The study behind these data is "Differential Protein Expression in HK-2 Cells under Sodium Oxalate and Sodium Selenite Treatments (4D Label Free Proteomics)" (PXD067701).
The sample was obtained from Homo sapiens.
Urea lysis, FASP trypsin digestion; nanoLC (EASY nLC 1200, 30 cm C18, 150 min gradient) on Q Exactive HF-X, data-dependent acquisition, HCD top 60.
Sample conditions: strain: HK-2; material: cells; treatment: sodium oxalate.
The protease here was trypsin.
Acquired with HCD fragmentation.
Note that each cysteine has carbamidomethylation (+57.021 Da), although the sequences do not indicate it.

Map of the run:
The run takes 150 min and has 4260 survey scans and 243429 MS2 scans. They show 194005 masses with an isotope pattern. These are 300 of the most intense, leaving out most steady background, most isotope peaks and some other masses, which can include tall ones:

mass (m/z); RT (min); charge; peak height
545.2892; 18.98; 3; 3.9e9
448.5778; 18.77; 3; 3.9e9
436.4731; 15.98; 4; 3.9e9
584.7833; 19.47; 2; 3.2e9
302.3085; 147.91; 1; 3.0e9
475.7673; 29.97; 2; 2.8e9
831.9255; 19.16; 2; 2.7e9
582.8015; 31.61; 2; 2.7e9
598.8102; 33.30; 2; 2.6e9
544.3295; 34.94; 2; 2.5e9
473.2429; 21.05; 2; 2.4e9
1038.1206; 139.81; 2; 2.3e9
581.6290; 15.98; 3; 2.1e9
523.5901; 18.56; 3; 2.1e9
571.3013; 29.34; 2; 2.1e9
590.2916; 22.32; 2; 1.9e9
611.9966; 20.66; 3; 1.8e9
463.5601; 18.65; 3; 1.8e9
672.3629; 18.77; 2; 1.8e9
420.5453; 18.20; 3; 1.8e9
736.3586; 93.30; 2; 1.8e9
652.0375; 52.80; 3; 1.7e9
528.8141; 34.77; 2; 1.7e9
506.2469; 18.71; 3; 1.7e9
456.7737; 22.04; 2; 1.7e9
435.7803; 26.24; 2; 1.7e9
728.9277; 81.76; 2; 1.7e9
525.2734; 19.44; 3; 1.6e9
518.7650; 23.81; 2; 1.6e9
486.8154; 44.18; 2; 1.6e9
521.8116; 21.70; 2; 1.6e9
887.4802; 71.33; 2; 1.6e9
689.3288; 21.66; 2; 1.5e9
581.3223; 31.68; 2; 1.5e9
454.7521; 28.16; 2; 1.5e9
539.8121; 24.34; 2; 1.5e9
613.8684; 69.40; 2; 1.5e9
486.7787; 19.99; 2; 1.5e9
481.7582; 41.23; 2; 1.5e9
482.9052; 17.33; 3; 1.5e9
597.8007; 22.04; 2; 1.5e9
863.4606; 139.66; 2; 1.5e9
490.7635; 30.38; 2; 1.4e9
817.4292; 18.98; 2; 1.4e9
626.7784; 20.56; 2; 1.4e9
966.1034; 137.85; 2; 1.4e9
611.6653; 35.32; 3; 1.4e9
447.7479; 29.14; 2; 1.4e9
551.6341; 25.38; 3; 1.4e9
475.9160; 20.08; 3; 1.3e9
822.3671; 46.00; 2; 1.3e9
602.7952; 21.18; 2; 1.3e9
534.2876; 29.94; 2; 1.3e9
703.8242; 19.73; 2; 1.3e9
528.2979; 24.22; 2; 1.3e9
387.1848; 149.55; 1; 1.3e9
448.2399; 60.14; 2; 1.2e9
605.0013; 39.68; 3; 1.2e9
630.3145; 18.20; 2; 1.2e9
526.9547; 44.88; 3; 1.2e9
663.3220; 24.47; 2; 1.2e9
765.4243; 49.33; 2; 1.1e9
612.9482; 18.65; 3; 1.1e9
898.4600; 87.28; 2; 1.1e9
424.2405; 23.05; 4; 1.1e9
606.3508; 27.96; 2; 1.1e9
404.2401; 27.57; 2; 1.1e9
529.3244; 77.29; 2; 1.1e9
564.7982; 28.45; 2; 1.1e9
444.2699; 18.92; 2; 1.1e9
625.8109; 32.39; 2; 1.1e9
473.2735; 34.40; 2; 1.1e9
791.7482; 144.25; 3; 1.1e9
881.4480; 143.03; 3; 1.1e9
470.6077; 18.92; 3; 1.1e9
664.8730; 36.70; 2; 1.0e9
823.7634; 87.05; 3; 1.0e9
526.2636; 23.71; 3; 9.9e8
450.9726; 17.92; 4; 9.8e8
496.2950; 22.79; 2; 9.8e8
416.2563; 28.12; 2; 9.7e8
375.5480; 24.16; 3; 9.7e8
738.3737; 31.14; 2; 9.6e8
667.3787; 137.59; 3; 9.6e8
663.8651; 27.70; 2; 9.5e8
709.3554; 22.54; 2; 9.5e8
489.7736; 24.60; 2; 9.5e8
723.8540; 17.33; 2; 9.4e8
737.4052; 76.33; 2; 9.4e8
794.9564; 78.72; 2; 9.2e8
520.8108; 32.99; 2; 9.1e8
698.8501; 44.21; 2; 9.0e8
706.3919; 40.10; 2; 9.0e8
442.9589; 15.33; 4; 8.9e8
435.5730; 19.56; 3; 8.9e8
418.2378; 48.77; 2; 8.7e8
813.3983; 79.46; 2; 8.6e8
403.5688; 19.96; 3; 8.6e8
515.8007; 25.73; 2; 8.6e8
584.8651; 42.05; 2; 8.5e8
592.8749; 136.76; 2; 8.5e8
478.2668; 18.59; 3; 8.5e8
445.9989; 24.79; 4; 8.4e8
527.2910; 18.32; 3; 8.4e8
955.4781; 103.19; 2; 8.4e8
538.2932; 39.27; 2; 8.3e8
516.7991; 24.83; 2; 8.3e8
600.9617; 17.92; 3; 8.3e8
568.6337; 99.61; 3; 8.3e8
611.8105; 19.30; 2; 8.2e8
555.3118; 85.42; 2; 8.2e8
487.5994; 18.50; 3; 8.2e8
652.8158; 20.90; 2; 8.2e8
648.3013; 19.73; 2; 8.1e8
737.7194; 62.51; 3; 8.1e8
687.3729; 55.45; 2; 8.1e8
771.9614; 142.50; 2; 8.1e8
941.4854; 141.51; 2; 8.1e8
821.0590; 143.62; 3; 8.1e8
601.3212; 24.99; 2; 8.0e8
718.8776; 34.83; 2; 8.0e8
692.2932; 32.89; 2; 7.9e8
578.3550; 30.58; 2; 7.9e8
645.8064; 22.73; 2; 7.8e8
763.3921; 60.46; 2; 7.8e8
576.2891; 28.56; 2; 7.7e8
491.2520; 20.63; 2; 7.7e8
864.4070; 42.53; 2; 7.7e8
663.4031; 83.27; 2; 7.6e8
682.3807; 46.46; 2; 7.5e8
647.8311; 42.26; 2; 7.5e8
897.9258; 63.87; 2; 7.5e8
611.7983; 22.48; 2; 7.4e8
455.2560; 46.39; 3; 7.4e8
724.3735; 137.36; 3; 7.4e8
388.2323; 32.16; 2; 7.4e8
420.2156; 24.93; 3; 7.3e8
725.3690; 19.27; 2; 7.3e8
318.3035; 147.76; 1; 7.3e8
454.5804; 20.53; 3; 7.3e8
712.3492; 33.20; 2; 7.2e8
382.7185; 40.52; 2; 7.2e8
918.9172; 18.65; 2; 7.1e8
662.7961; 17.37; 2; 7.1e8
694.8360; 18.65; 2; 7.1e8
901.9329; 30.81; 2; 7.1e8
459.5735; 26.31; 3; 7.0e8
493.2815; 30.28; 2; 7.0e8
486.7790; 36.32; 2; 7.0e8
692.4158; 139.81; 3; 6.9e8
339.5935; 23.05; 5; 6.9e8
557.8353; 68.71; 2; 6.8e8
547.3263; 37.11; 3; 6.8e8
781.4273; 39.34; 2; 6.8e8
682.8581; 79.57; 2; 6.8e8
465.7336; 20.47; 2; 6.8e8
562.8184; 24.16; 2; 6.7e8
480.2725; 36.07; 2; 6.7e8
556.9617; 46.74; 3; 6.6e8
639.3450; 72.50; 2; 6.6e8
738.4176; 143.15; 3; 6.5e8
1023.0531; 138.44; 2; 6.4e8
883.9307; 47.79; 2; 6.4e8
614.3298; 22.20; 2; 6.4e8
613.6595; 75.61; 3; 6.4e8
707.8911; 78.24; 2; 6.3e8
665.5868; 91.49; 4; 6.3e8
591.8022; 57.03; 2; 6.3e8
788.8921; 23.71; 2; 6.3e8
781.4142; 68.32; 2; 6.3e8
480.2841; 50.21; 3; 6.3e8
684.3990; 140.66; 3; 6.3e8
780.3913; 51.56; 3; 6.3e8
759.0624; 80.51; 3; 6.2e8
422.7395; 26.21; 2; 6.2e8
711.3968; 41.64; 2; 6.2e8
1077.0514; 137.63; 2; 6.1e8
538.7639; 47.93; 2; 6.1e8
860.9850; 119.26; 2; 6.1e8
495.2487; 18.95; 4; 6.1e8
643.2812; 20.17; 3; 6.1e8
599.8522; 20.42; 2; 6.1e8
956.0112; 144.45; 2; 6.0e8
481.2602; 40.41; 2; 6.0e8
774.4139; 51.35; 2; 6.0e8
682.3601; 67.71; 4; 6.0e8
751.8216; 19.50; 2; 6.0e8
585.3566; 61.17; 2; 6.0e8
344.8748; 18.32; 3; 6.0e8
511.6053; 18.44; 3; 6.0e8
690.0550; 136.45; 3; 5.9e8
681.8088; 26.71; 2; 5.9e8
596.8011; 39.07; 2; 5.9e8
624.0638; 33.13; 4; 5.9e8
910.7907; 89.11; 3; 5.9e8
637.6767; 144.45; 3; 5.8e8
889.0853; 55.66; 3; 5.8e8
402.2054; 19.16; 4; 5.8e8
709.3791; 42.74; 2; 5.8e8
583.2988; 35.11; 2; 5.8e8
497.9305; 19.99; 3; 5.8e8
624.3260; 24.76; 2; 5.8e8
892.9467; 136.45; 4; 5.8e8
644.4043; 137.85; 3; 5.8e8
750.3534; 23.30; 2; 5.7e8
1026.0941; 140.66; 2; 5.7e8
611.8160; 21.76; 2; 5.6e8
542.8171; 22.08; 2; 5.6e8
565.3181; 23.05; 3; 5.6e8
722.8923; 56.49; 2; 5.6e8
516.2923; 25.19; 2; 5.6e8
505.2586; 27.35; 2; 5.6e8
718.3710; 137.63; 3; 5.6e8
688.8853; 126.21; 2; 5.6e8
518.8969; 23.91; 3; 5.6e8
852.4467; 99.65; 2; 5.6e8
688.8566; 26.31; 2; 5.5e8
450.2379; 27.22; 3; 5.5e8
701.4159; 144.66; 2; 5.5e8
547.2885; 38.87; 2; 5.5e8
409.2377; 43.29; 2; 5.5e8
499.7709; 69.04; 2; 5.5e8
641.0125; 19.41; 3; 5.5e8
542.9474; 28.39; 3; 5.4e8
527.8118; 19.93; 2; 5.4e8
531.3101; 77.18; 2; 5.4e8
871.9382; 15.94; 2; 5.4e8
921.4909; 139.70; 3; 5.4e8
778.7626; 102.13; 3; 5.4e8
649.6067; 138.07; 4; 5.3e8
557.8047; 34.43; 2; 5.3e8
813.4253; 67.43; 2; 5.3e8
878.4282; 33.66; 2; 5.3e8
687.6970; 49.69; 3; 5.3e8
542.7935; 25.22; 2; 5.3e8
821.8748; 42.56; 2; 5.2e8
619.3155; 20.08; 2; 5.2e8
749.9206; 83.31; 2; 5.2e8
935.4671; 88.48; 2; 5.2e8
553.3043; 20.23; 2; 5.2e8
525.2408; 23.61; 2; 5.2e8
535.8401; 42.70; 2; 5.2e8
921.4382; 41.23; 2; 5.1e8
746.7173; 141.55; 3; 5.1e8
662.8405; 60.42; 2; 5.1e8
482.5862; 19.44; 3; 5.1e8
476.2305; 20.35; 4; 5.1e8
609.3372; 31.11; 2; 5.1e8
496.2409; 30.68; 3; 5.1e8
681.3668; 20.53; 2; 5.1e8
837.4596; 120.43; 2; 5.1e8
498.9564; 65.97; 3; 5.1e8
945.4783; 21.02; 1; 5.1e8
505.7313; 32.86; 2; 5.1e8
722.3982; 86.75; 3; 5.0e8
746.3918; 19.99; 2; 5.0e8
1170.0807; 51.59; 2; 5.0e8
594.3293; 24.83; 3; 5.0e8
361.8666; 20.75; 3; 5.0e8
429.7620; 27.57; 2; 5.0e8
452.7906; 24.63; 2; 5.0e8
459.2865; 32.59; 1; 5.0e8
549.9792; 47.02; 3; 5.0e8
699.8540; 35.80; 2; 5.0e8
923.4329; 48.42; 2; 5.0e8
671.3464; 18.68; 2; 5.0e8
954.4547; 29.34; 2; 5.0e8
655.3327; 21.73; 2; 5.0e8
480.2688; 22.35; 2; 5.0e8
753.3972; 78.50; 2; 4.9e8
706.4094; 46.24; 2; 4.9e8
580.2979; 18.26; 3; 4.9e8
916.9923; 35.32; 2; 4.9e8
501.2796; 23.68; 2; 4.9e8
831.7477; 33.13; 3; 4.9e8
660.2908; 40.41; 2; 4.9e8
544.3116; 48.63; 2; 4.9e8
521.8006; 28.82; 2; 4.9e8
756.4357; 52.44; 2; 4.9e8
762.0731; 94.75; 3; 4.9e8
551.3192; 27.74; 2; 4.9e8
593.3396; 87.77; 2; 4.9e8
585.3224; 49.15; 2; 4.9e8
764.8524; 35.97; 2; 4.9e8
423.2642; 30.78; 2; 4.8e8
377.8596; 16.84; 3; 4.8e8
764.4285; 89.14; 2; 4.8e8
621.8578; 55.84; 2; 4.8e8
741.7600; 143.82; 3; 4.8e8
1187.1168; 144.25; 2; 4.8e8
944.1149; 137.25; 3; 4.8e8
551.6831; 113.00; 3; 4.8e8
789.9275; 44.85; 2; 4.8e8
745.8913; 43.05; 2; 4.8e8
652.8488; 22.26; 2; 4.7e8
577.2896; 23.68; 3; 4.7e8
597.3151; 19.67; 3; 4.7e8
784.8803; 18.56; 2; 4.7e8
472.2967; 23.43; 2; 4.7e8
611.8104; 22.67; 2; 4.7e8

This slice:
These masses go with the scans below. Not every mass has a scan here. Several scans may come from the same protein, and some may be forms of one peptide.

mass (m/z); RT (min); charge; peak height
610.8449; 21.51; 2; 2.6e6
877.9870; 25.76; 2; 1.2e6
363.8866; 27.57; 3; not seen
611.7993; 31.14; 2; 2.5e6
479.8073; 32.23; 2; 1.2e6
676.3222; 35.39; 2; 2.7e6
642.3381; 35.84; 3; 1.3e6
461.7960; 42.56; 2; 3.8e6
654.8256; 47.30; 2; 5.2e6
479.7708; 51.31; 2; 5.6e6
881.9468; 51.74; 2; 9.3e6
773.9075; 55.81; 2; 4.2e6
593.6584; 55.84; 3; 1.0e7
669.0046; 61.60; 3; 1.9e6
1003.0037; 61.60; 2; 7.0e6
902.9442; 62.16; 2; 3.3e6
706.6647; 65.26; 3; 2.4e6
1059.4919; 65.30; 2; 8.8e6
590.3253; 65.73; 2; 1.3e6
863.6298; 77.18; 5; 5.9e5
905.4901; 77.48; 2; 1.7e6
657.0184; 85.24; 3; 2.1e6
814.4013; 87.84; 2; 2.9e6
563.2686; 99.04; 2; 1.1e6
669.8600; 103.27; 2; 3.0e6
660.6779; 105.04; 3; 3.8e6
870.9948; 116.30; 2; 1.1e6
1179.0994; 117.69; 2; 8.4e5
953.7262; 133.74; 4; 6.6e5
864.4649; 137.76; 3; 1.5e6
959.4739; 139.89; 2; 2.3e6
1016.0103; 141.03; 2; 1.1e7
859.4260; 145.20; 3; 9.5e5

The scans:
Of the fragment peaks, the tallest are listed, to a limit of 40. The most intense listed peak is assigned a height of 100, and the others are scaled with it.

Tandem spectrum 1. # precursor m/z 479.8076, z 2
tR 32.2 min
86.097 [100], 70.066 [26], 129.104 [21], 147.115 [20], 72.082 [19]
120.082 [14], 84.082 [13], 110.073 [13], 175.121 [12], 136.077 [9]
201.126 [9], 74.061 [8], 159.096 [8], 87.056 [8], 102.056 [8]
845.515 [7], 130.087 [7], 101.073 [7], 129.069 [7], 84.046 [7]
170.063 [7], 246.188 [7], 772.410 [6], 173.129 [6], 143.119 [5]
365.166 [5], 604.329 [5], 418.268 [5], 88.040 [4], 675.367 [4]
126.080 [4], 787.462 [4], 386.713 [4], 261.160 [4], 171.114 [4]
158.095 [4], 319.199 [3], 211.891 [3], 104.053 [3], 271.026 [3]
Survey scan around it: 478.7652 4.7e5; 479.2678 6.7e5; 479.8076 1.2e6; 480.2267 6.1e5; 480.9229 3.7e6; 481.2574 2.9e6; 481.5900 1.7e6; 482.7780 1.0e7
Top candidate: ISNLLVATK - very high, 99%
Protein: Tyrosine-protein kinase JAK1 (JAK1, P23458)
Peak annotations: 72.082 imm. V; 74.061 imm. T; 84.082 imm. K-NH3; 86.097 imm. L/I; 87.056 imm. N; 129.104 y1-H2O; 130.087 y1-NH3; 143.119 internal VA-CO; 147.115 y1; 171.114 internal VA; 173.129 a2; 201.126 b2; 319.199 y3; 418.268 y4; 845.515 y8

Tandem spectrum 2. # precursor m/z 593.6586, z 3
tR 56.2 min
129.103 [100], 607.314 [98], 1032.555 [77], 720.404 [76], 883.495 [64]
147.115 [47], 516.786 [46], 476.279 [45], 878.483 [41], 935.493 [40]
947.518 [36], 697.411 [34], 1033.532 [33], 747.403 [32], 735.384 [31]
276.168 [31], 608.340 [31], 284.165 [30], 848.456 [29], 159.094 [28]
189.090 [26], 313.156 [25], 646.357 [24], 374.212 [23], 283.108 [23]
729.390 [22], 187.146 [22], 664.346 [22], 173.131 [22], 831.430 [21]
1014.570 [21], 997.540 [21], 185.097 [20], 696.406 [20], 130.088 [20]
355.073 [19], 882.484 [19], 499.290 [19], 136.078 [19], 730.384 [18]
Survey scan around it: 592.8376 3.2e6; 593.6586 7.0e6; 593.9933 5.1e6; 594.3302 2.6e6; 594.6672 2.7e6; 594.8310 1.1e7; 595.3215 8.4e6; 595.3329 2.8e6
Top candidate: FKEQLTPSQIMSLEK - very high, 99%
Protein: Transcription factor A, mitochondrial (TFAM, Q00059)
Peak annotations: 129.103 y1-H2O; 130.088 y1-NH3; 147.115 y1; 276.168 b2; 374.212 b6(2+); 476.279 y4; 499.290 internal KEQL; 516.786 y9(2+); 607.314 y5; 646.357 b5; 720.404 y6; 729.390 b6-H2O; 730.384 b6-NH3; 747.403 b6; 831.430 y7-NH3; 848.456 y7; 935.493 y8; 1032.555 y9

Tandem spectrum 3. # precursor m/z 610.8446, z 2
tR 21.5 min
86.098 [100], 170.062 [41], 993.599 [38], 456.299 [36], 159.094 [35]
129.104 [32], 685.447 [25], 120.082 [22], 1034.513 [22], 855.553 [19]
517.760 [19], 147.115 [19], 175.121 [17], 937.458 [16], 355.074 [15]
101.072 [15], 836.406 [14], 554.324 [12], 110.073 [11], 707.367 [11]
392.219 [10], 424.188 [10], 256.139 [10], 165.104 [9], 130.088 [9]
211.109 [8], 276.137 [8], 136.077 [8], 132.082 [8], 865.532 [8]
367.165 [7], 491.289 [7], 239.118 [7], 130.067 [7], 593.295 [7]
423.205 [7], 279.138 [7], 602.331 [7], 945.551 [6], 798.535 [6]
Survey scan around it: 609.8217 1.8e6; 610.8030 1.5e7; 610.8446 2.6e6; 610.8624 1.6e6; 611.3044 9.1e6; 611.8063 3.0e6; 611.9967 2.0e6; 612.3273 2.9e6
Top candidate: unknown

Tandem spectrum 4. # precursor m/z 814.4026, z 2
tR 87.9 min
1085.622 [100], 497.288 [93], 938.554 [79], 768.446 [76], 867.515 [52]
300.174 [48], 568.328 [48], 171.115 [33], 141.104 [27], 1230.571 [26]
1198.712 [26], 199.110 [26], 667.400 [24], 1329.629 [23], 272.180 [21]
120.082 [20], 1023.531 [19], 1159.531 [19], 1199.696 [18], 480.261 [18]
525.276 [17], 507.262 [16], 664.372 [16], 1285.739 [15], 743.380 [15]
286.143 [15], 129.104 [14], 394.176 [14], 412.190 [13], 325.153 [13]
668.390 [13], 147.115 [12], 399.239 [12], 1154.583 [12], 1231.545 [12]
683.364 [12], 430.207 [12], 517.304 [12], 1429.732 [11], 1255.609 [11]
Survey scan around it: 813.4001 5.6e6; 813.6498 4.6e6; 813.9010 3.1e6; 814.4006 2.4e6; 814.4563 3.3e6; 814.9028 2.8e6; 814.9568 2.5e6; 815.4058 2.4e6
Top candidate: TPSSTMMEVFLQEK - high, 95%
Protein: Ubiquitin-associated protein 2-like (UBAP2L, Q14157)
Peak annotations: 120.082 imm. F; 129.104 y1-H2O; 147.115 y1; 171.115 a2; 199.110 b2; 286.143 b3; 517.304 y4; 664.372 y5; 1023.531 y8; 1154.583 y9; 1255.609 y10

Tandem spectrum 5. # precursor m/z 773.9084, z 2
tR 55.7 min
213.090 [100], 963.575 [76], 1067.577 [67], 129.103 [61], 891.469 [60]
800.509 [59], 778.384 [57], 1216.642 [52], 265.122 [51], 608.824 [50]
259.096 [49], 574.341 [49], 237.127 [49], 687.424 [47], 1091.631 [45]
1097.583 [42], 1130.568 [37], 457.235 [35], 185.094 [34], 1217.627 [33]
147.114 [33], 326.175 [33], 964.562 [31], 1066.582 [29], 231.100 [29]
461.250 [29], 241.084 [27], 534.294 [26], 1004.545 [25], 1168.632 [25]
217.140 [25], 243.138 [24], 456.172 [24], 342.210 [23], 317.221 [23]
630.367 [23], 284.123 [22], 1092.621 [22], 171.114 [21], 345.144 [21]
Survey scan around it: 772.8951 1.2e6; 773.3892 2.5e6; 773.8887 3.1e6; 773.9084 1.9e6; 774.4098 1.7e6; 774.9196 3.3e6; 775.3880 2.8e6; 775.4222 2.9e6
Top candidate: DPDQQYLILNTAR - very high, 99%
Protein: Vacuolar protein sorting-associated protein 35 (VPS35, Q96QK1)
Peak annotations: 185.094 a2; 213.090 b2; 456.172 b4; 461.250 y4; 574.341 y5; 687.424 y6; 800.509 y7; 963.575 y8; 1091.631 y9

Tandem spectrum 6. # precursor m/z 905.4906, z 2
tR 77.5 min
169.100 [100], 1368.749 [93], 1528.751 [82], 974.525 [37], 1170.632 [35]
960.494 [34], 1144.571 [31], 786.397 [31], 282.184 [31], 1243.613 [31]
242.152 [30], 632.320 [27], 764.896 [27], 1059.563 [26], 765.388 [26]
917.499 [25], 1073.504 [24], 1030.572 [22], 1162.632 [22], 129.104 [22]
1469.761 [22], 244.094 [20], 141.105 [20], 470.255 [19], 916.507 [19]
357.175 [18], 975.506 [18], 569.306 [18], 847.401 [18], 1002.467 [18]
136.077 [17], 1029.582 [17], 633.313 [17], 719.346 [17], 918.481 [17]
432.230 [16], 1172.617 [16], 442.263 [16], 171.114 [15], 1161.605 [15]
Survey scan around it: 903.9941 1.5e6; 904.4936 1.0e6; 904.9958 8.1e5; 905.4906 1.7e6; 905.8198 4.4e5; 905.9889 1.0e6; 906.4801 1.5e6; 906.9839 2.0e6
Top candidate: PALPDGSLVIQASEGPMK - very high, 99%
Protein: Apoptosis-stimulating of p53 protein 2 (TP53BP2, Q13625)
Peak annotations: 129.104 y1-H2O; 141.105 a2; 169.100 b2; 282.184 b3; 432.230 y4; 719.346 y7; 764.896 y15(2+); 847.401 y8; 960.494 y9; 1059.563 y10; 1162.632 b12; 1172.617 y11; 1528.751 y15

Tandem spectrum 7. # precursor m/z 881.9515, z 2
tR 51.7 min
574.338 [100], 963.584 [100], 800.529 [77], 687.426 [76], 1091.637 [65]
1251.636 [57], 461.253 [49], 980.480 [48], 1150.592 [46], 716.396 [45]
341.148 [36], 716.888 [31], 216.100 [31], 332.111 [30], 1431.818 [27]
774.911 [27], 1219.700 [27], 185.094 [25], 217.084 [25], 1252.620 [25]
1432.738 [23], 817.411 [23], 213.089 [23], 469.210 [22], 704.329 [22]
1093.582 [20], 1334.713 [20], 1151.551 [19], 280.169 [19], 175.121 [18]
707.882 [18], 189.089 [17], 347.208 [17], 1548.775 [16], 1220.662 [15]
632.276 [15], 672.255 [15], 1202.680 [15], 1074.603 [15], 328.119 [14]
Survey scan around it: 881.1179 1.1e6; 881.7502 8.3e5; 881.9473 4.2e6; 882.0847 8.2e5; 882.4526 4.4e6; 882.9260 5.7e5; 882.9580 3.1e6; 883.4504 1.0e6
Compared with scan 5, the neutral mass is about 216.09 Da heavier. Recurring here: that scan's y4, y5, y6, y8 and y9. Moved by the same mass: scan 5's b4 to 672.255 (b6 here).
Top candidate: SEDPDQQYLILNTAR - very high, 99%
Protein: Vacuolar protein sorting-associated protein 35 (VPS35, Q96QK1)
Peak annotations: 175.121 y1; 185.094 internal DP-CO; 189.089 a2; 213.089 internal DP; 216.100 internal NT; 217.084 b2; 328.119 internal DPD; 332.111 b3; 341.148 internal PDQ; 347.208 y3; 461.253 y4; 469.210 internal PDQQ; 574.338 y5; 632.276 internal PDQQY; 672.255 b6; 687.426 y6; 707.882 y12-NH3(2+); 716.396 y12(2+); 963.584 y8; 1074.603 y9-NH3; 1091.637 y9; 1202.680 y10-NH3; 1219.700 y10; 1334.713 y11

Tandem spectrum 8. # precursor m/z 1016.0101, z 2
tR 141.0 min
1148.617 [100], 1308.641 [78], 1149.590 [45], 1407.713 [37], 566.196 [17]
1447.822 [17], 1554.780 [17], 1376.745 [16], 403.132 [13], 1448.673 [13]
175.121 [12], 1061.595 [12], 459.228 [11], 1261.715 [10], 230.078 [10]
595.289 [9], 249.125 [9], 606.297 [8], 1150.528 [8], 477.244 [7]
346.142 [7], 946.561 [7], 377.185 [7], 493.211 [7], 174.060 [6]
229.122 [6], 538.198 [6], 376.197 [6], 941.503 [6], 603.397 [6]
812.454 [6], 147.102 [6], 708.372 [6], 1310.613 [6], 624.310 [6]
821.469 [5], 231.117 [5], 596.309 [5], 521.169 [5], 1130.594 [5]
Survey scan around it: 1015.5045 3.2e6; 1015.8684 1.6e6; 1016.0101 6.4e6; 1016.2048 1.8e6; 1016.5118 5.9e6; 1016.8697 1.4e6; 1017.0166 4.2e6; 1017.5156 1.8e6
Top candidate: LDFTFVCPTEIIAFSDR - very high, 99%
Protein: Peroxiredoxin-1 (PRDX1, Q06830)
Peak annotations: 175.121 y1; 229.122 b2; 231.117 internal FT-H2O; 249.125 internal FT; 376.197 b3; 377.185 y3; 459.228 b4-H2O; 477.244 b4; 595.289 y5; 606.297 b5-H2O; 624.310 b5; 708.372 y6; 821.469 y7; 1130.594 y10-H2O; 1148.617 y10; 1308.641 y11; 1407.713 y12; 1554.780 y13

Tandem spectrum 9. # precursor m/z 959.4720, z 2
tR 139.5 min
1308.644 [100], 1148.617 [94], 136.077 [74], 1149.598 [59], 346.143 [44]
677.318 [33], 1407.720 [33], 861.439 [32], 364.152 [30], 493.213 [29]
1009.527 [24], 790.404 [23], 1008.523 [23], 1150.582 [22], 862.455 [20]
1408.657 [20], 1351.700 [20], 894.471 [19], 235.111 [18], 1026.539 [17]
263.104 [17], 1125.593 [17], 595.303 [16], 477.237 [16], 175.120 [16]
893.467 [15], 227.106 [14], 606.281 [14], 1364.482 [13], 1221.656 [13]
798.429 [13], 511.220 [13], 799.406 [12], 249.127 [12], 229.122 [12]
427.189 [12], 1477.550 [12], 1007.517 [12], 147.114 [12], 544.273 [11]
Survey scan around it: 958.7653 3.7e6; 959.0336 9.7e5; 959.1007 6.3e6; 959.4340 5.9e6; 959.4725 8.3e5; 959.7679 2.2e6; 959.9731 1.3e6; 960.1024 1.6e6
Against scan 8, the neutral mass is about 113.08 Da lighter. The peaks in common include that scan's y1, y10, y11 and y12.
Top candidate: DFTFVCPTEIIAFSDR - high, 90%
Protein: Peroxiredoxin-1 (PRDX1, Q06830)
Peak annotations: 175.120 y1; 235.111 a2; 263.104 b2; 346.143 b3-H2O; 364.152 b3; 493.213 b4-H2O; 511.220 b4; 1148.617 y10; 1308.644 y11; 1407.720 y12

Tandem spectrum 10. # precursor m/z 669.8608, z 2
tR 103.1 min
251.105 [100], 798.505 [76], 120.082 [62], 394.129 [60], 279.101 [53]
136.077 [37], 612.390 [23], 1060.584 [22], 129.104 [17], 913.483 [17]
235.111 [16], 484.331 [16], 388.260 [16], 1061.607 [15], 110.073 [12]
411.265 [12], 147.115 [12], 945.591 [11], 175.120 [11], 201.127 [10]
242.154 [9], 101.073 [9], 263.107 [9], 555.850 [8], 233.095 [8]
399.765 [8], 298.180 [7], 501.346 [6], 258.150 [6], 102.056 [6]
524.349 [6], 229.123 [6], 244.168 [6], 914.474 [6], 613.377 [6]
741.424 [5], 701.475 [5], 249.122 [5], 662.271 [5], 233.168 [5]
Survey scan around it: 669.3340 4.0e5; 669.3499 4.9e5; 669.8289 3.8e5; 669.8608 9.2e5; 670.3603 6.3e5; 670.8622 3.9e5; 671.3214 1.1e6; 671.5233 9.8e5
Top candidate: DYDFPSLILQK - very high, 99%
Protein: MKI67 FHA domain-interacting nucleolar phosphoprotein (NIFK, Q9BYG3)
Peak annotations: 101.073 imm. Q; 120.082 imm. F; 129.104 y1-H2O; 136.077 imm. Y; 147.115 y1; 201.127 internal SL; 235.111 internal DF-CO; 242.154 internal LQ; 251.105 a2; 258.150 y2-NH3; 263.107 internal DF; 279.101 b2; 298.180 internal PSL; 388.260 y3; 394.129 b3; 399.765 y7(2+); 411.265 internal PSLI; 501.346 y4; 524.349 internal PSLIL; 945.591 y8

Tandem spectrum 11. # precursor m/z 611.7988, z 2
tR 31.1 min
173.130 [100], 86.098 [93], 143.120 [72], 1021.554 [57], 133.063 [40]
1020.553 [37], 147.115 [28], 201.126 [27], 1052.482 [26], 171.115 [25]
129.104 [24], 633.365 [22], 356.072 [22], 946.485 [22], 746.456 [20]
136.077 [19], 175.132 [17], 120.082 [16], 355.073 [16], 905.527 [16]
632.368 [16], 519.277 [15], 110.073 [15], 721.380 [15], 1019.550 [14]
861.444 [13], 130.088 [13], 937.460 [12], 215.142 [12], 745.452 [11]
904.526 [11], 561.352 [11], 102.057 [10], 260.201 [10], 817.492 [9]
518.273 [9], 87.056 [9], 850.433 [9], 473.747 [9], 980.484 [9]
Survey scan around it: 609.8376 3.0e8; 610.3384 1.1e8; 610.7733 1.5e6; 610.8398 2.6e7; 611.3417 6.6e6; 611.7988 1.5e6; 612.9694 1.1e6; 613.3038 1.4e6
Top candidate: GIDSECGPFIK - very high, 99%
Protein: Tyrosine-protein kinase JAK1 (JAK1, P23458)
Peak annotations: 86.098 imm. L/I; 102.057 imm. E; 120.082 imm. F; 129.104 y1-H2O; 130.088 y1-NH3; 143.120 a2; 147.115 y1; 171.115 b2; 260.201 y2; 561.352 y5; 721.380 y6; 850.433 y7; 937.460 y8; 1052.482 y9

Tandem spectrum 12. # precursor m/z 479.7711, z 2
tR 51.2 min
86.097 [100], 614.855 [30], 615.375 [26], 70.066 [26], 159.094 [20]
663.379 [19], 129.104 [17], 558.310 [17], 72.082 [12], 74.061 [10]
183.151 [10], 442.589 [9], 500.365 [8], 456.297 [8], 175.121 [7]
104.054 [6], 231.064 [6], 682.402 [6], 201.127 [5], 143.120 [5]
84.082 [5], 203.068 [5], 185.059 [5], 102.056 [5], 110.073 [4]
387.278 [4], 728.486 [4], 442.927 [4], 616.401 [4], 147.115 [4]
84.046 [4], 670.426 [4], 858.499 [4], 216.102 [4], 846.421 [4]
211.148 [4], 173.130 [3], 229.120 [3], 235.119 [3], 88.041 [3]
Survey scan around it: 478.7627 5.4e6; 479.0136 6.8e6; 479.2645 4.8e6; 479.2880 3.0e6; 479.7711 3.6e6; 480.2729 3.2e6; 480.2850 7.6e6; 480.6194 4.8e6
Top candidate: DDIDLIVR - moderate, 80%
Protein: Eukaryotic translation initiation factor 3 subunit D (EIF3D, O15371), if the peptide is right
Peak annotations: 72.082 imm. V; 86.097 imm. L/I; 88.041 a1; 175.121 y1; 201.127 internal DI-CO; 203.068 a2; 229.120 internal DI; 231.064 b2; 387.278 y3; 500.365 y4; 728.486 y6

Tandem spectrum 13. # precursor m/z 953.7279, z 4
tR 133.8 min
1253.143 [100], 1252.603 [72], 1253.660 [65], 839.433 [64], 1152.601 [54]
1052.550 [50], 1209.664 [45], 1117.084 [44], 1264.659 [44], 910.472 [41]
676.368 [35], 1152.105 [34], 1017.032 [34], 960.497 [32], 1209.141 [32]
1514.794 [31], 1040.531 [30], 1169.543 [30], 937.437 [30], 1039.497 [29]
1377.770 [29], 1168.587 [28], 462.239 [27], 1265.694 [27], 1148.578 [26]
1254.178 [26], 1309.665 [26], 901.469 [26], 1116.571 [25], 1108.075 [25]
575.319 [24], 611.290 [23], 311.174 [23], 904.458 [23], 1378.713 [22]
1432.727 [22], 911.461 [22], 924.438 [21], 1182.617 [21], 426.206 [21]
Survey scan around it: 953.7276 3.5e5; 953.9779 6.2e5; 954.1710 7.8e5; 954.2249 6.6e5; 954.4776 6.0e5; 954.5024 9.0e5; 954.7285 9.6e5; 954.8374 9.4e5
Top candidate: AMASINERPVIFALSNPTAQAECTAEEAYTLTEGR - low, 60%
Protein: NAD-dependent malic enzyme, mitochondrial (ME2, P23368), if the peptide is right
Peak annotations: 462.239 y4; 575.319 y5; 611.290 y11-H2O(2+); 676.368 y6; 839.433 y7; 910.472 y8; 1039.497 y9

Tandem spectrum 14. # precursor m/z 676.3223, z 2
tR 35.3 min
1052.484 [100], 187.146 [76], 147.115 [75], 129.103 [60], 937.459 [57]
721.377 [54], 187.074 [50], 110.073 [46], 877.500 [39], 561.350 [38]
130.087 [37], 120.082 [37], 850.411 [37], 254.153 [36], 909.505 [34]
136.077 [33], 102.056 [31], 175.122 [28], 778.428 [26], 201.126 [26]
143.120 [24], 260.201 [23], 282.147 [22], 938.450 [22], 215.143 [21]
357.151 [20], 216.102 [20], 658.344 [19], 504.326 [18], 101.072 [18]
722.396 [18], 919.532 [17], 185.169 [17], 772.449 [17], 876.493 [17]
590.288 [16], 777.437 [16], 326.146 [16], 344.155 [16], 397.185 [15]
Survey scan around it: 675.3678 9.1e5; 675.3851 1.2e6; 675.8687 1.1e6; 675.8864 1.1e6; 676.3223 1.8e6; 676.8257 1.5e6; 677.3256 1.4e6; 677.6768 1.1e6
Compared with scan 11, this peptide measures about 129.05 Da heavier. Shared peaks include that scan's y1, y2, y5, y6, y8 and y9.
Top candidate: EGIDSECGPFIK - very high, 99%
Protein: Tyrosine-protein kinase JAK1 (JAK1, P23458)
Peak annotations: 102.056 a1; 120.082 imm. F; 129.103 y1-H2O; 130.087 y1-NH3; 147.115 y1; 187.074 b2; 260.201 y2; 282.147 b3-H2O; 504.326 y4; 561.350 y5; 721.377 y6; 850.411 y7; 937.459 y8; 1052.484 y9

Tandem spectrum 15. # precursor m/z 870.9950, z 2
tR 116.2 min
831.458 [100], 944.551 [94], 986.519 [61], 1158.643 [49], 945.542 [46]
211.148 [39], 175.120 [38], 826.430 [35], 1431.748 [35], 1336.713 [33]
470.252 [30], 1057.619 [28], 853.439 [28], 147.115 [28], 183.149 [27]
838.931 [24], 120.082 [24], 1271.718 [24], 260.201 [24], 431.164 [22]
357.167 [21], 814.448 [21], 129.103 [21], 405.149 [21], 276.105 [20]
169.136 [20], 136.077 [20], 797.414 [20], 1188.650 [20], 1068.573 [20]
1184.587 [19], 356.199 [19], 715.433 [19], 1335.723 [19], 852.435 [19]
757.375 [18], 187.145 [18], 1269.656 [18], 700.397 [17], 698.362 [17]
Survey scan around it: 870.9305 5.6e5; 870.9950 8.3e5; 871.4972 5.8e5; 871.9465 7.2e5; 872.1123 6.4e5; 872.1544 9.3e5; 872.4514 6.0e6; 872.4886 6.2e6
Top candidate: LPVCIDVGTDNIALLK - very high, 99%
Protein: NAD-dependent malic enzyme, mitochondrial (ME2, P23368)
Peak annotations: 129.103 y1-H2O; 147.115 y1; 183.149 a2; 211.148 b2; 260.201 y2; 470.252 b4; 698.362 b6; 797.414 b7; 814.448 y15(2+); 944.551 y9; 1158.643 y11; 1184.587 b11; 1271.718 y12; 1431.748 y13

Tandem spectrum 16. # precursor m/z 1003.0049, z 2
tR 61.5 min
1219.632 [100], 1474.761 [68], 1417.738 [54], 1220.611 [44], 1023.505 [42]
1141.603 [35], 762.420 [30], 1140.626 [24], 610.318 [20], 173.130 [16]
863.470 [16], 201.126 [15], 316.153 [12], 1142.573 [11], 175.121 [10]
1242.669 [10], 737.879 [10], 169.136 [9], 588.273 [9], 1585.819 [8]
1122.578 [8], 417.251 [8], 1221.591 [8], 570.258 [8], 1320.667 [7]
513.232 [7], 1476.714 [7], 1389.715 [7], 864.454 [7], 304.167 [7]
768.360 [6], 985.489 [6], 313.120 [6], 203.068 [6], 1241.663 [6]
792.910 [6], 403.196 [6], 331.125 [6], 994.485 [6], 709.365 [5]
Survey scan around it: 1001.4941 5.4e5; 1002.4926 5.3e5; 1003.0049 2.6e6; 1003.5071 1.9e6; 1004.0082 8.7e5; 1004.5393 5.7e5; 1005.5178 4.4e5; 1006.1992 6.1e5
Top candidate: TVDSQGPTPVCTPTFLER - very high, 99%
Protein: MKI67 FHA domain-interacting nucleolar phosphoprotein (NIFK, Q9BYG3)
Peak annotations: 173.130 a2; 175.121 y1; 201.126 b2; 203.068 internal DS; 304.167 y2; 316.153 b3; 417.251 y3; 513.232 b5-H2O; 570.258 b6-H2O; 588.273 b6; 610.318 y10(2+); 709.365 y12(2+); 737.879 y13(2+); 762.420 y6; 768.360 b8-H2O; 792.910 y14-H2O(2+); 863.470 y7; 994.485 precursor-NH3(2+); 1023.505 y8; 1122.578 y9; 1219.632 y10; 1320.667 y11; 1417.738 y12; 1474.761 y13

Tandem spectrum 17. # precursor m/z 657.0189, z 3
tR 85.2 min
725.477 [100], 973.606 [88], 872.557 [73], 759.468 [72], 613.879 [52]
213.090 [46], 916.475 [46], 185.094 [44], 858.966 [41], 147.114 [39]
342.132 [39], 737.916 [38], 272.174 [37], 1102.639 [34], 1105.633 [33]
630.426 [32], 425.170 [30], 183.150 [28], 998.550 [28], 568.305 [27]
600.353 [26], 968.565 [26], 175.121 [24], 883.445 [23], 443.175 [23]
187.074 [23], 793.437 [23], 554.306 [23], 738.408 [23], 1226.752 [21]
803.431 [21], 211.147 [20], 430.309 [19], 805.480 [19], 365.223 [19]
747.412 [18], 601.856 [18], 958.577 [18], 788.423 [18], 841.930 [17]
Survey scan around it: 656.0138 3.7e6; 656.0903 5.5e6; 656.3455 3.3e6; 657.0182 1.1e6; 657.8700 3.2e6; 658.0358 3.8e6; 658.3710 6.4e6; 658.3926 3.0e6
Top candidate: GELGIFVQEIQEGSVAHR - low, 60%
Protein: Multiple PDZ domain protein (MPDZ, O75970), if the peptide is right
Peak annotations: 175.121 y1; 187.074 b2; 883.445 y8

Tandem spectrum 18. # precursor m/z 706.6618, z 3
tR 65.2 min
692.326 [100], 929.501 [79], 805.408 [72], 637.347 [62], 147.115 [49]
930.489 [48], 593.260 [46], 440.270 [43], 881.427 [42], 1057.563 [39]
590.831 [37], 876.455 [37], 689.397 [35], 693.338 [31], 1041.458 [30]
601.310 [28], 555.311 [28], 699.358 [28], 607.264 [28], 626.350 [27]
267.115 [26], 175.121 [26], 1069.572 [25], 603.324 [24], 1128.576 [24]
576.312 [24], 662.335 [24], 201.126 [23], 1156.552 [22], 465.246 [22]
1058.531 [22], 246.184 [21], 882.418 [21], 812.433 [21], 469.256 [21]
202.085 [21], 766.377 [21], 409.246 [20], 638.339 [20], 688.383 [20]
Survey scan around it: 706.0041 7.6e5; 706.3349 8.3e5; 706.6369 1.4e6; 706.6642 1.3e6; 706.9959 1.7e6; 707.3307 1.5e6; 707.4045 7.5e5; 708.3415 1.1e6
Top candidate: (pyro)-QAHLCVLASNCDEPMYVK - very high, 99%
Protein: Small ribosomal subunit protein eS12 (RPS12, P25398)
Peak annotations: 147.115 y1; 246.184 y2; 409.246 y3; 593.260 b5; 637.347 y5; 692.326 b6; 766.377 y6; 805.408 b7; 876.455 b8; 881.427 y7; 1041.458 y8

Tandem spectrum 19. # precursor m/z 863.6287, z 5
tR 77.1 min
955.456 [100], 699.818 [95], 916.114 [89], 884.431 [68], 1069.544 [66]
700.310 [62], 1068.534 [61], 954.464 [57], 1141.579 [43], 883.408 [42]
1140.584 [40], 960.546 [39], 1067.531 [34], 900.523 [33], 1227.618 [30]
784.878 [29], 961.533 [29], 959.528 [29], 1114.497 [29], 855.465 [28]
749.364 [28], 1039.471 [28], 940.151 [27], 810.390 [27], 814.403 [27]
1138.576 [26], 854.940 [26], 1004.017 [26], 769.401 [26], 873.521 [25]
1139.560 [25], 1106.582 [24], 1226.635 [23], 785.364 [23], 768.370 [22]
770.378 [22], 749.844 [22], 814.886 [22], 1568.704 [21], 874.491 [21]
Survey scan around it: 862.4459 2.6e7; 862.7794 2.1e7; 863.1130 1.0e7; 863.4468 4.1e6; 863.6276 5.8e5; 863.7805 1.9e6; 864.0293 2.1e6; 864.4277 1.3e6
Top candidate: no reliable match

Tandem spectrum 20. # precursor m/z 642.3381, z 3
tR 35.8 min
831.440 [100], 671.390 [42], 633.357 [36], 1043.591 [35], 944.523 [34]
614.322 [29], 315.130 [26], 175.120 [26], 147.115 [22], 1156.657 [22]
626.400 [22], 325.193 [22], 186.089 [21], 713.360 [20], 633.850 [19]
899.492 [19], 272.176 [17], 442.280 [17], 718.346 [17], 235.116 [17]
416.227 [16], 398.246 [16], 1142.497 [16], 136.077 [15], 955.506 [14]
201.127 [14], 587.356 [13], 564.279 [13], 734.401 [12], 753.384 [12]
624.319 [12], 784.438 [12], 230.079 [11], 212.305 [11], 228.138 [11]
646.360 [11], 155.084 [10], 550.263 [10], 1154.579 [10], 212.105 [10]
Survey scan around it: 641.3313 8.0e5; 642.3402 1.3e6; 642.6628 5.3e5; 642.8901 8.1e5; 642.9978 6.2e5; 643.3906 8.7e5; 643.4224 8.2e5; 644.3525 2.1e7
Top candidate: GQEVPGSPQTLPGISSSQR - high, 90%
Protein: Collagen alpha-1(VII) chain (COL7A1, Q02388)
Peak annotations: 175.120 y1; 186.089 b2; 315.130 b3; 416.227 y8(2+); 550.263 b6-H2O; 564.279 y5; 831.440 y8; 944.523 y9

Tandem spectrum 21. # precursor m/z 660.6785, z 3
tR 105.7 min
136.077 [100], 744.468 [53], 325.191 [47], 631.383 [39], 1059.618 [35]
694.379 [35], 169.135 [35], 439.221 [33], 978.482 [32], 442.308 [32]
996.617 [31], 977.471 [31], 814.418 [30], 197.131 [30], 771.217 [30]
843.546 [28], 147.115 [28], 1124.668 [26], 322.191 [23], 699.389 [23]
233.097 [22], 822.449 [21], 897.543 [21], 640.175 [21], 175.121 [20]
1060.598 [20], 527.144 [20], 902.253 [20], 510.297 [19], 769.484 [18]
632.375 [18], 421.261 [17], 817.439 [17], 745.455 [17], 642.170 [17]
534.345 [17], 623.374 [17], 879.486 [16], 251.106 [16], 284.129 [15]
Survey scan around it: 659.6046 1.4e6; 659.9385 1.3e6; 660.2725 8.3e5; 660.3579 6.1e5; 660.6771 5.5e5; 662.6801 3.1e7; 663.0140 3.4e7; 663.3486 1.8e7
Top candidate: LPADILYEDQQCLVFR - high, 90%
Protein: Adenosine 5'-monophosphoramidase HINT2 (HINT2, Q9BX68)
Peak annotations: 136.077 imm. Y; 175.121 y1; 284.129 internal PAD; 322.191 y2; 421.261 y3; 510.297 b5; 534.345 y4; 694.379 y5

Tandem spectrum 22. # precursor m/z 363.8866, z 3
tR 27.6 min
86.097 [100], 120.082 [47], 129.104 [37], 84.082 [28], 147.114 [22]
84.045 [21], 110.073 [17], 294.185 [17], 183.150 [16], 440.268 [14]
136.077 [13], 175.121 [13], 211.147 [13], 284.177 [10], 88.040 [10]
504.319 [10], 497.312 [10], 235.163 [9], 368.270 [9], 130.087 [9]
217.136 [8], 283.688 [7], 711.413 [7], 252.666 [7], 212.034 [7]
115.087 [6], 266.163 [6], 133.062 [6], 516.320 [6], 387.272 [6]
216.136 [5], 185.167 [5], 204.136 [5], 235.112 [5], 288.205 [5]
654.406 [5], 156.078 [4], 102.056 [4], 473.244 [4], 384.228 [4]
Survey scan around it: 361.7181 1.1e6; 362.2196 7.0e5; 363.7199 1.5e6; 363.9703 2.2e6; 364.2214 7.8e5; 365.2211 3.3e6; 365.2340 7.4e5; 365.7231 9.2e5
Top candidate: SKEQLPIFK - very high, 99%
Protein: Transcription factor A, mitochondrial (TFAM, Q00059)
Peak annotations: 84.045 imm. E-H2O; 84.082 imm. K-NH3; 86.097 imm. L/I; 102.056 imm. E; 120.082 imm. F; 129.104 y1-H2O; 130.087 y1-NH3; 147.114 y1; 183.150 internal LP-CO; 204.136 y3(2+); 211.147 internal LP; 216.136 b2; 252.666 y4(2+); 294.185 y2; 473.244 b4; 504.319 y4

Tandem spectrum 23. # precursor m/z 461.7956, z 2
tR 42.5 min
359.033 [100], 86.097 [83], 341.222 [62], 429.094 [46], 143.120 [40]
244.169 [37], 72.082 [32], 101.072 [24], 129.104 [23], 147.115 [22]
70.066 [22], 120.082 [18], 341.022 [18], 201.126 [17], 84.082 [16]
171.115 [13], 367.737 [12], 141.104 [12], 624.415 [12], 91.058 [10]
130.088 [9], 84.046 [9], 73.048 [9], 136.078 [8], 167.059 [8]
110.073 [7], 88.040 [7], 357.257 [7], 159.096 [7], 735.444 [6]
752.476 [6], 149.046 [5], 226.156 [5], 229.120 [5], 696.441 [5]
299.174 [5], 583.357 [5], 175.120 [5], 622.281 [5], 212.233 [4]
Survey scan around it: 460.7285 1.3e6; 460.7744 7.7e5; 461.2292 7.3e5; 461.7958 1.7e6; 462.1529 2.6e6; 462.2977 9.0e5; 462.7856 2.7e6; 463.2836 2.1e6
Top candidate: GLQGLLPPK - very high, 99%
Protein: NAD-dependent malic enzyme, mitochondrial (ME2, P23368)
Peak annotations: 70.066 imm. P; 84.046 imm. Q-NH3; 84.082 imm. K-NH3; 86.097 imm. L/I; 101.072 imm. Q; 129.104 y1-H2O; 130.088 y1-NH3; 143.120 a2; 147.115 y1; 171.115 b2; 226.156 y2-H2O; 244.169 y2; 299.174 b3; 341.222 y3; 624.415 y6; 735.444 y7-NH3; 752.476 y7

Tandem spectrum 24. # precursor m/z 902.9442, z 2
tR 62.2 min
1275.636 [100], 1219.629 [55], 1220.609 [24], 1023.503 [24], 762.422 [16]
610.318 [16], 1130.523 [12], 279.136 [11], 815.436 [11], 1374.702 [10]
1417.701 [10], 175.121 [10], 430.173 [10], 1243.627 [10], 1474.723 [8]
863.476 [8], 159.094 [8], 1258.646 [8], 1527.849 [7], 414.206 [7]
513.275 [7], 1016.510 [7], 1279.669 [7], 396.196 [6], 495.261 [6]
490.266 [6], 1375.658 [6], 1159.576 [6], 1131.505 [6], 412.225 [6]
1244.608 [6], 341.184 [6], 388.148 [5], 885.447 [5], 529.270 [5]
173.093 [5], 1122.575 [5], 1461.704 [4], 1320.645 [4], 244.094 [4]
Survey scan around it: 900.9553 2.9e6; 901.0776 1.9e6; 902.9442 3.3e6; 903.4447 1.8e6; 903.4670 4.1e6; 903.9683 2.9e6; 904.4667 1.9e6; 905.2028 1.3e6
Compared with scan 16, the neutral mass is about 200.12 Da lighter. The peaks in common include that scan's y1, y6, y7, y8, y9, y10 and y10(2+). Shifted by that mass: scan 16's b6 to 388.148 (b4 here).
Top candidate: DSQGPTPVCTPTFLER - very high, 99%
Protein: MKI67 FHA domain-interacting nucleolar phosphoprotein (NIFK, Q9BYG3)
Peak annotations: 175.121 y1; 388.148 b4; 610.318 y10(2+); 762.422 y6; 863.476 y7; 1023.503 y8; 1122.575 y9; 1219.629 y10

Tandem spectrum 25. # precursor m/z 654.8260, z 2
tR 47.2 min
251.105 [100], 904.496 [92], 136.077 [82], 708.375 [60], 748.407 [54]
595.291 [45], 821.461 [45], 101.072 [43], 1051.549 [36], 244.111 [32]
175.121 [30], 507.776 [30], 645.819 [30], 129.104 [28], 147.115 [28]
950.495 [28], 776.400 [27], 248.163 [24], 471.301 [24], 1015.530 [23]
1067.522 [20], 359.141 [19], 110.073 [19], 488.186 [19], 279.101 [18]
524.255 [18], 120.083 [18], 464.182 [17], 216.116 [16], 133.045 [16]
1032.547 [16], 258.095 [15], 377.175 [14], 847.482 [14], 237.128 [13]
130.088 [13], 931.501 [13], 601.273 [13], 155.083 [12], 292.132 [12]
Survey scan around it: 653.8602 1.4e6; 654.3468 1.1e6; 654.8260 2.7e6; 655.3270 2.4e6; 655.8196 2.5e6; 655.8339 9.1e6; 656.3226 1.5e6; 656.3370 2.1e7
Compared with scan 8, the neutral mass is about 722.37 Da lighter. Recurring here: that scan's y1, y3, y5, y6 and y7.
Top candidate: CPTEIIAFSDR - very high, 99%
Protein: Peroxiredoxin-1 (PRDX1, Q06830)
Peak annotations: 120.083 imm. F; 133.045 a1; 175.121 y1; 258.095 b2; 359.141 b3; 377.175 y3; 488.186 b4; 524.255 y4; 595.291 y5; 601.273 b5; 645.819 precursor-H2O(2+); 708.375 y6; 821.461 y7; 950.495 y8; 1051.549 y9

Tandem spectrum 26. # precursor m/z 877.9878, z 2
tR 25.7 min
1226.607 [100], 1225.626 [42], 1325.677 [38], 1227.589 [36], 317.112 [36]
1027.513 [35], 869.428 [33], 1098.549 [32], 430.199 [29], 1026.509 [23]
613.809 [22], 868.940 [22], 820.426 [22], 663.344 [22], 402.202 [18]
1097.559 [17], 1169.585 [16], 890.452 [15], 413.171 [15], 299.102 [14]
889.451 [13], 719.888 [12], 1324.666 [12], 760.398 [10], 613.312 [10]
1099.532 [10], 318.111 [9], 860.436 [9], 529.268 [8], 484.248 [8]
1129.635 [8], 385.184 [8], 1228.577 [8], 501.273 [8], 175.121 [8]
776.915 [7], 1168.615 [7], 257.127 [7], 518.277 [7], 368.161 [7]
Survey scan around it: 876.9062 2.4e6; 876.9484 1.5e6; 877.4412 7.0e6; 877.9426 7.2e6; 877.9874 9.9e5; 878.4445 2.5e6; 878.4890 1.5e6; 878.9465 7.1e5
Top candidate: QQQQIEAQQQLLATK - low, 60%
Protein: Apoptosis-stimulating of p53 protein 2 (TP53BP2, Q13625), if the peptide is right
Peak annotations: 257.127 b2; 368.161 b3-NH3; 385.184 b3; 1129.635 y10

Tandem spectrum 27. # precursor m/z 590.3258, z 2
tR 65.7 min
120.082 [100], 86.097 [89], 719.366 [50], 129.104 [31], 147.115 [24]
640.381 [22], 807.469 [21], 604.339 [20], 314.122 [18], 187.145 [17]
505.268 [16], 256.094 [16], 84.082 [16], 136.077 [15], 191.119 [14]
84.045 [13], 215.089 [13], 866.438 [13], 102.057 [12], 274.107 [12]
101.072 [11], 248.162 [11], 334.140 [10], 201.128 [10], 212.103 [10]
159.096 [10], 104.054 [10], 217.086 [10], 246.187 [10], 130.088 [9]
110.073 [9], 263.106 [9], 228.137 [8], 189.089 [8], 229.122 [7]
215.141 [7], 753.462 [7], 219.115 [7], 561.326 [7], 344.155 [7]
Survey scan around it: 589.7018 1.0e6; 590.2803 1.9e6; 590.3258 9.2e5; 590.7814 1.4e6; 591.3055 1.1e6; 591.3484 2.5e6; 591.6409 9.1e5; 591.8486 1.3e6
Top candidate: DTGVFVSDIVK - very high, 99%
Protein: Multiple PDZ domain protein (MPDZ, O75970)
Peak annotations: 84.082 imm. K-NH3; 86.097 imm. L/I; 120.082 imm. F; 129.104 y1-H2O; 130.088 y1-NH3; 147.115 y1; 189.089 a2; 201.128 internal DI-CO; 217.086 b2; 229.122 internal DI; 246.187 y2; 256.094 b3-H2O; 274.107 b3; 561.326 y5; 807.469 y7

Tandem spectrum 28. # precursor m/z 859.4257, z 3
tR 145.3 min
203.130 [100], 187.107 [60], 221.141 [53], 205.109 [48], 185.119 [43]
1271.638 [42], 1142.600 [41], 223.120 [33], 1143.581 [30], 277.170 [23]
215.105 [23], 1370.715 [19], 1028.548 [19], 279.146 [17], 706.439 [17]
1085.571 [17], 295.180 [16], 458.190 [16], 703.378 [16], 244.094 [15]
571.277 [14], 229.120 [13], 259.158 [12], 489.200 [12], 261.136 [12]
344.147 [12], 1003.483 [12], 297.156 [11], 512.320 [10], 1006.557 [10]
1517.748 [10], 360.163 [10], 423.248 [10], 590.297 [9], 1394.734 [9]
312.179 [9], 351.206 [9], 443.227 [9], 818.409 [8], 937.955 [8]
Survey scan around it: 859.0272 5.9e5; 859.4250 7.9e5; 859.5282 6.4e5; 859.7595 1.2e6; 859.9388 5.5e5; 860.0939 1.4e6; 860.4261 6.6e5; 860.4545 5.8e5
Top candidate: DVENIMVEEFVEGGPLDLFMHR - very high, 99%
Protein: Tyrosine-protein kinase JAK1 (JAK1, P23458)
Peak annotations: 187.107 a2; 215.105 b2; 244.094 internal EGG; 312.179 y2; 344.147 b3; 360.163 internal MVE; 443.227 y3; 458.190 b4; 571.277 b5; 590.297 y4; 703.378 y5; 818.409 y6; 937.955 y16(2+); 1003.483 y17(2+); 1028.548 y8; 1085.571 y9; 1142.600 y10; 1271.638 y11; 1370.715 y12; 1517.748 y13

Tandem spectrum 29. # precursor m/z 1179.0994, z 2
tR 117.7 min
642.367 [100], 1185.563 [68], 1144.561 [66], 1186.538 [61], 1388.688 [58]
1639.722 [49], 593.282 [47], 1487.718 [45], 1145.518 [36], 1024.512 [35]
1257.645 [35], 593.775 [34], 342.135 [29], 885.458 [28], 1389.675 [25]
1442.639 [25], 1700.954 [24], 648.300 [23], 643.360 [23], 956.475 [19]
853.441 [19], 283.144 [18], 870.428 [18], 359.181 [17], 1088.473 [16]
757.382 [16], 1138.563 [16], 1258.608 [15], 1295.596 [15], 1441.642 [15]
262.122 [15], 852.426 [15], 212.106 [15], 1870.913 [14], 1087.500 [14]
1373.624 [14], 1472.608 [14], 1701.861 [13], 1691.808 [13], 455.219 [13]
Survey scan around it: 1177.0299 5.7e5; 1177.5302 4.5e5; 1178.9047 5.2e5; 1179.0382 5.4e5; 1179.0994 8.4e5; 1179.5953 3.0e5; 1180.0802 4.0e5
Top candidate: EAQASGLNVVMLGMAGADPEQLR - high, 90%
Protein: Collagen alpha-1(VII) chain (COL7A1, Q02388)
Peak annotations: 642.367 y5; 757.382 y6; 852.426 b9-H2O; 870.428 b9; 885.458 y8; 956.475 y9; 1087.500 y10; 1144.561 y11; 1257.645 y12; 1388.688 y13; 1487.718 y14

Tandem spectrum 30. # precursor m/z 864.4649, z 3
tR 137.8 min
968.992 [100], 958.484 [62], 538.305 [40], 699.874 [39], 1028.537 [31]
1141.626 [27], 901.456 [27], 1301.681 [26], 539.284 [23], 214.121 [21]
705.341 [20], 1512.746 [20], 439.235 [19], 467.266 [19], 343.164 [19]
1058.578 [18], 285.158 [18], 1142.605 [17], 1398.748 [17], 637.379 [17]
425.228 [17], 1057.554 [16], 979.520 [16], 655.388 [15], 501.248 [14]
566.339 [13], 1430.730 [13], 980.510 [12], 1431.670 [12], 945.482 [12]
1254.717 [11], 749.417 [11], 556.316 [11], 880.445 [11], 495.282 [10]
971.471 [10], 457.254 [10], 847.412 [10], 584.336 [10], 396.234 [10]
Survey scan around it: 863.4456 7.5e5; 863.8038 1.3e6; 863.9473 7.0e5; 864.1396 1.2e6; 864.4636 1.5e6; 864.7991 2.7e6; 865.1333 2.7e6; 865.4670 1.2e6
Top candidate: AAAAATVVPPMVGGPPFVGPVGFGPGDR - high, 90%
Protein: RNA-binding protein 42 (RBM42, Q9BTD8)
Peak annotations: 214.121 b3; 285.158 b4; 425.228 internal VPPM; 439.235 b6-H2O; 457.254 b6; 501.248 y5; 538.305 b7-H2O; 556.316 b7; 637.379 b8-H2O; 655.388 b8; 699.874 y14(2+); 705.341 y7; 901.456 y9; 958.484 y10; 968.992 y20(2+); 1057.554 y11; 1301.681 y13; 1398.748 y14

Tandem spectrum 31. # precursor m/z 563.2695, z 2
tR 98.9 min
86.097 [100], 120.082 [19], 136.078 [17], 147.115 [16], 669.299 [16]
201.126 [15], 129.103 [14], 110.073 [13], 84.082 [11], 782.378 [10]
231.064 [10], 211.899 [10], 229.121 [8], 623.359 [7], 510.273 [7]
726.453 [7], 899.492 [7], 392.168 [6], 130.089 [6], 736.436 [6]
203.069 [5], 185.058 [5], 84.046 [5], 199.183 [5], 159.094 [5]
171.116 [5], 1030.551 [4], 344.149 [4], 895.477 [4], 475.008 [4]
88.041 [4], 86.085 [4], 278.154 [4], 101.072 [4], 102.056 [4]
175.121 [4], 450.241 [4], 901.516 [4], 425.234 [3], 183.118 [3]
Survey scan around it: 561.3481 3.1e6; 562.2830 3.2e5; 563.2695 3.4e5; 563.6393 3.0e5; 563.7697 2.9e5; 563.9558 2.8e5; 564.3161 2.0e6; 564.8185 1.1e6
Top candidate: DDLIDEFMK - very high, 99%
Protein: NAD-dependent malic enzyme, mitochondrial (ME2, P23368)
Peak annotations: 84.046 imm. E-H2O; 84.082 imm. K-NH3; 86.097 imm. L/I; 88.041 a1; 102.056 imm. E; 120.082 imm. F; 129.103 y1-H2O; 130.089 y1-NH3; 147.115 y1; 201.126 internal DL-CO; 203.069 a2; 229.121 internal DL; 231.064 b2; 278.154 y2; 344.149 b3; 669.299 y5; 782.378 y6; 895.477 y7

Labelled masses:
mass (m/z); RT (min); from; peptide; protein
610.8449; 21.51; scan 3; unlabelled; -
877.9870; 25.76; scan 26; QQQQIEAQQQLLATK (uncertain); TP53BP2, if the peptide is right
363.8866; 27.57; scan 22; SKEQLPIFK; TFAM
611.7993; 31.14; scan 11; GIDSECGPFIK; JAK1
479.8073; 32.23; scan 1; ISNLLVATK; JAK1
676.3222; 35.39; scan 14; EGIDSECGPFIK; JAK1
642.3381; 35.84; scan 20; GQEVPGSPQTLPGISSSQR; COL7A1
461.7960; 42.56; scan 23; GLQGLLPPK; ME2
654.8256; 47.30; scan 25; CPTEIIAFSDR; PRDX1
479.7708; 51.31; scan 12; DDIDLIVR (uncertain); EIF3D, if the peptide is right
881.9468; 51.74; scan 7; SEDPDQQYLILNTAR; VPS35
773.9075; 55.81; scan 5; DPDQQYLILNTAR; VPS35
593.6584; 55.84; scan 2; FKEQLTPSQIMSLEK; TFAM
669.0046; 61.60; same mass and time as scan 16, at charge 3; TVDSQGPTPVCTPTFLER; NIFK
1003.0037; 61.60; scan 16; TVDSQGPTPVCTPTFLER; NIFK
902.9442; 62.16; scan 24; DSQGPTPVCTPTFLER; NIFK
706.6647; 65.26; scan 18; (pyro)-QAHLCVLASNCDEPMYVK; RPS12
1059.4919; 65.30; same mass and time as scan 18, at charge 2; (pyro)-QAHLCVLASNCDEPMYVK; RPS12
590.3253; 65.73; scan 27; DTGVFVSDIVK; MPDZ
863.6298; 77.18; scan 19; unlabelled; -
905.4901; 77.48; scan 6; PALPDGSLVIQASEGPMK; TP53BP2
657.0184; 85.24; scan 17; GELGIFVQEIQEGSVAHR (uncertain); MPDZ, if the peptide is right
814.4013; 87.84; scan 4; TPSSTMMEVFLQEK; UBAP2L
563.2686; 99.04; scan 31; DDLIDEFMK; ME2
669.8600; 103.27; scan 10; DYDFPSLILQK; NIFK
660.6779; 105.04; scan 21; LPADILYEDQQCLVFR; HINT2
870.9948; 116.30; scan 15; LPVCIDVGTDNIALLK; ME2
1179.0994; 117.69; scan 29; EAQASGLNVVMLGMAGADPEQLR; COL7A1
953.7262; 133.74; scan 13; AMASINERPVIFALSNPTAQAECTAEEAYTLTEGR (uncertain); ME2, if the peptide is right
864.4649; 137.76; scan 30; AAAAATVVPPMVGGPPFVGPVGFGPGDR; RBM42
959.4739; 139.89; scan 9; DFTFVCPTEIIAFSDR; PRDX1
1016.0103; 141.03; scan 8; LDFTFVCPTEIIAFSDR; PRDX1
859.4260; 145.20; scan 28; DVENIMVEEFVEGGPLDLFMHR; JAK1

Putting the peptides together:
- Scans 1, 11, 14 and 28: 4 peptides of Tyrosine-protein kinase JAK1 (JAK1, P23458). These scans cover residues 551-559, 660-681 and 725-736 of its 1154 residues.
- Scans 2 and 22: 2 peptides of Transcription factor A, mitochondrial (TFAM, Q00059). These scans cover residues 61-69 and 117-131 of its 246 residues.
- Scans 5 and 7: 2 peptides of Vacuolar protein sorting-associated protein 35 (VPS35, Q96QK1). These scans cover residues 500-514 of its 796 residues.
- Scans 8, 9 and 25: 3 peptides of Peroxiredoxin-1 (PRDX1, Q06830). These scans cover residues 46-62 of its 199 residues.
- Scans 10, 16 and 24: 3 peptides of MKI67 FHA domain-interacting nucleolar phosphoprotein (NIFK, Q9BYG3). These scans cover residues 182-192 and 227-244 of its 293 residues.
- Scans 15, 23 and 31: 3 peptides of NAD-dependent malic enzyme, mitochondrial (ME2, P23368). These scans cover residues 49-57, 199-214 and 232-240 of its 584 residues. Scan 13 may belong here too.
- Scans 20 and 29: 2 peptides of Collagen alpha-1(VII) chain (COL7A1, Q02388). These scans cover residues 996-1014 and 1179-1201 of its 2944 residues.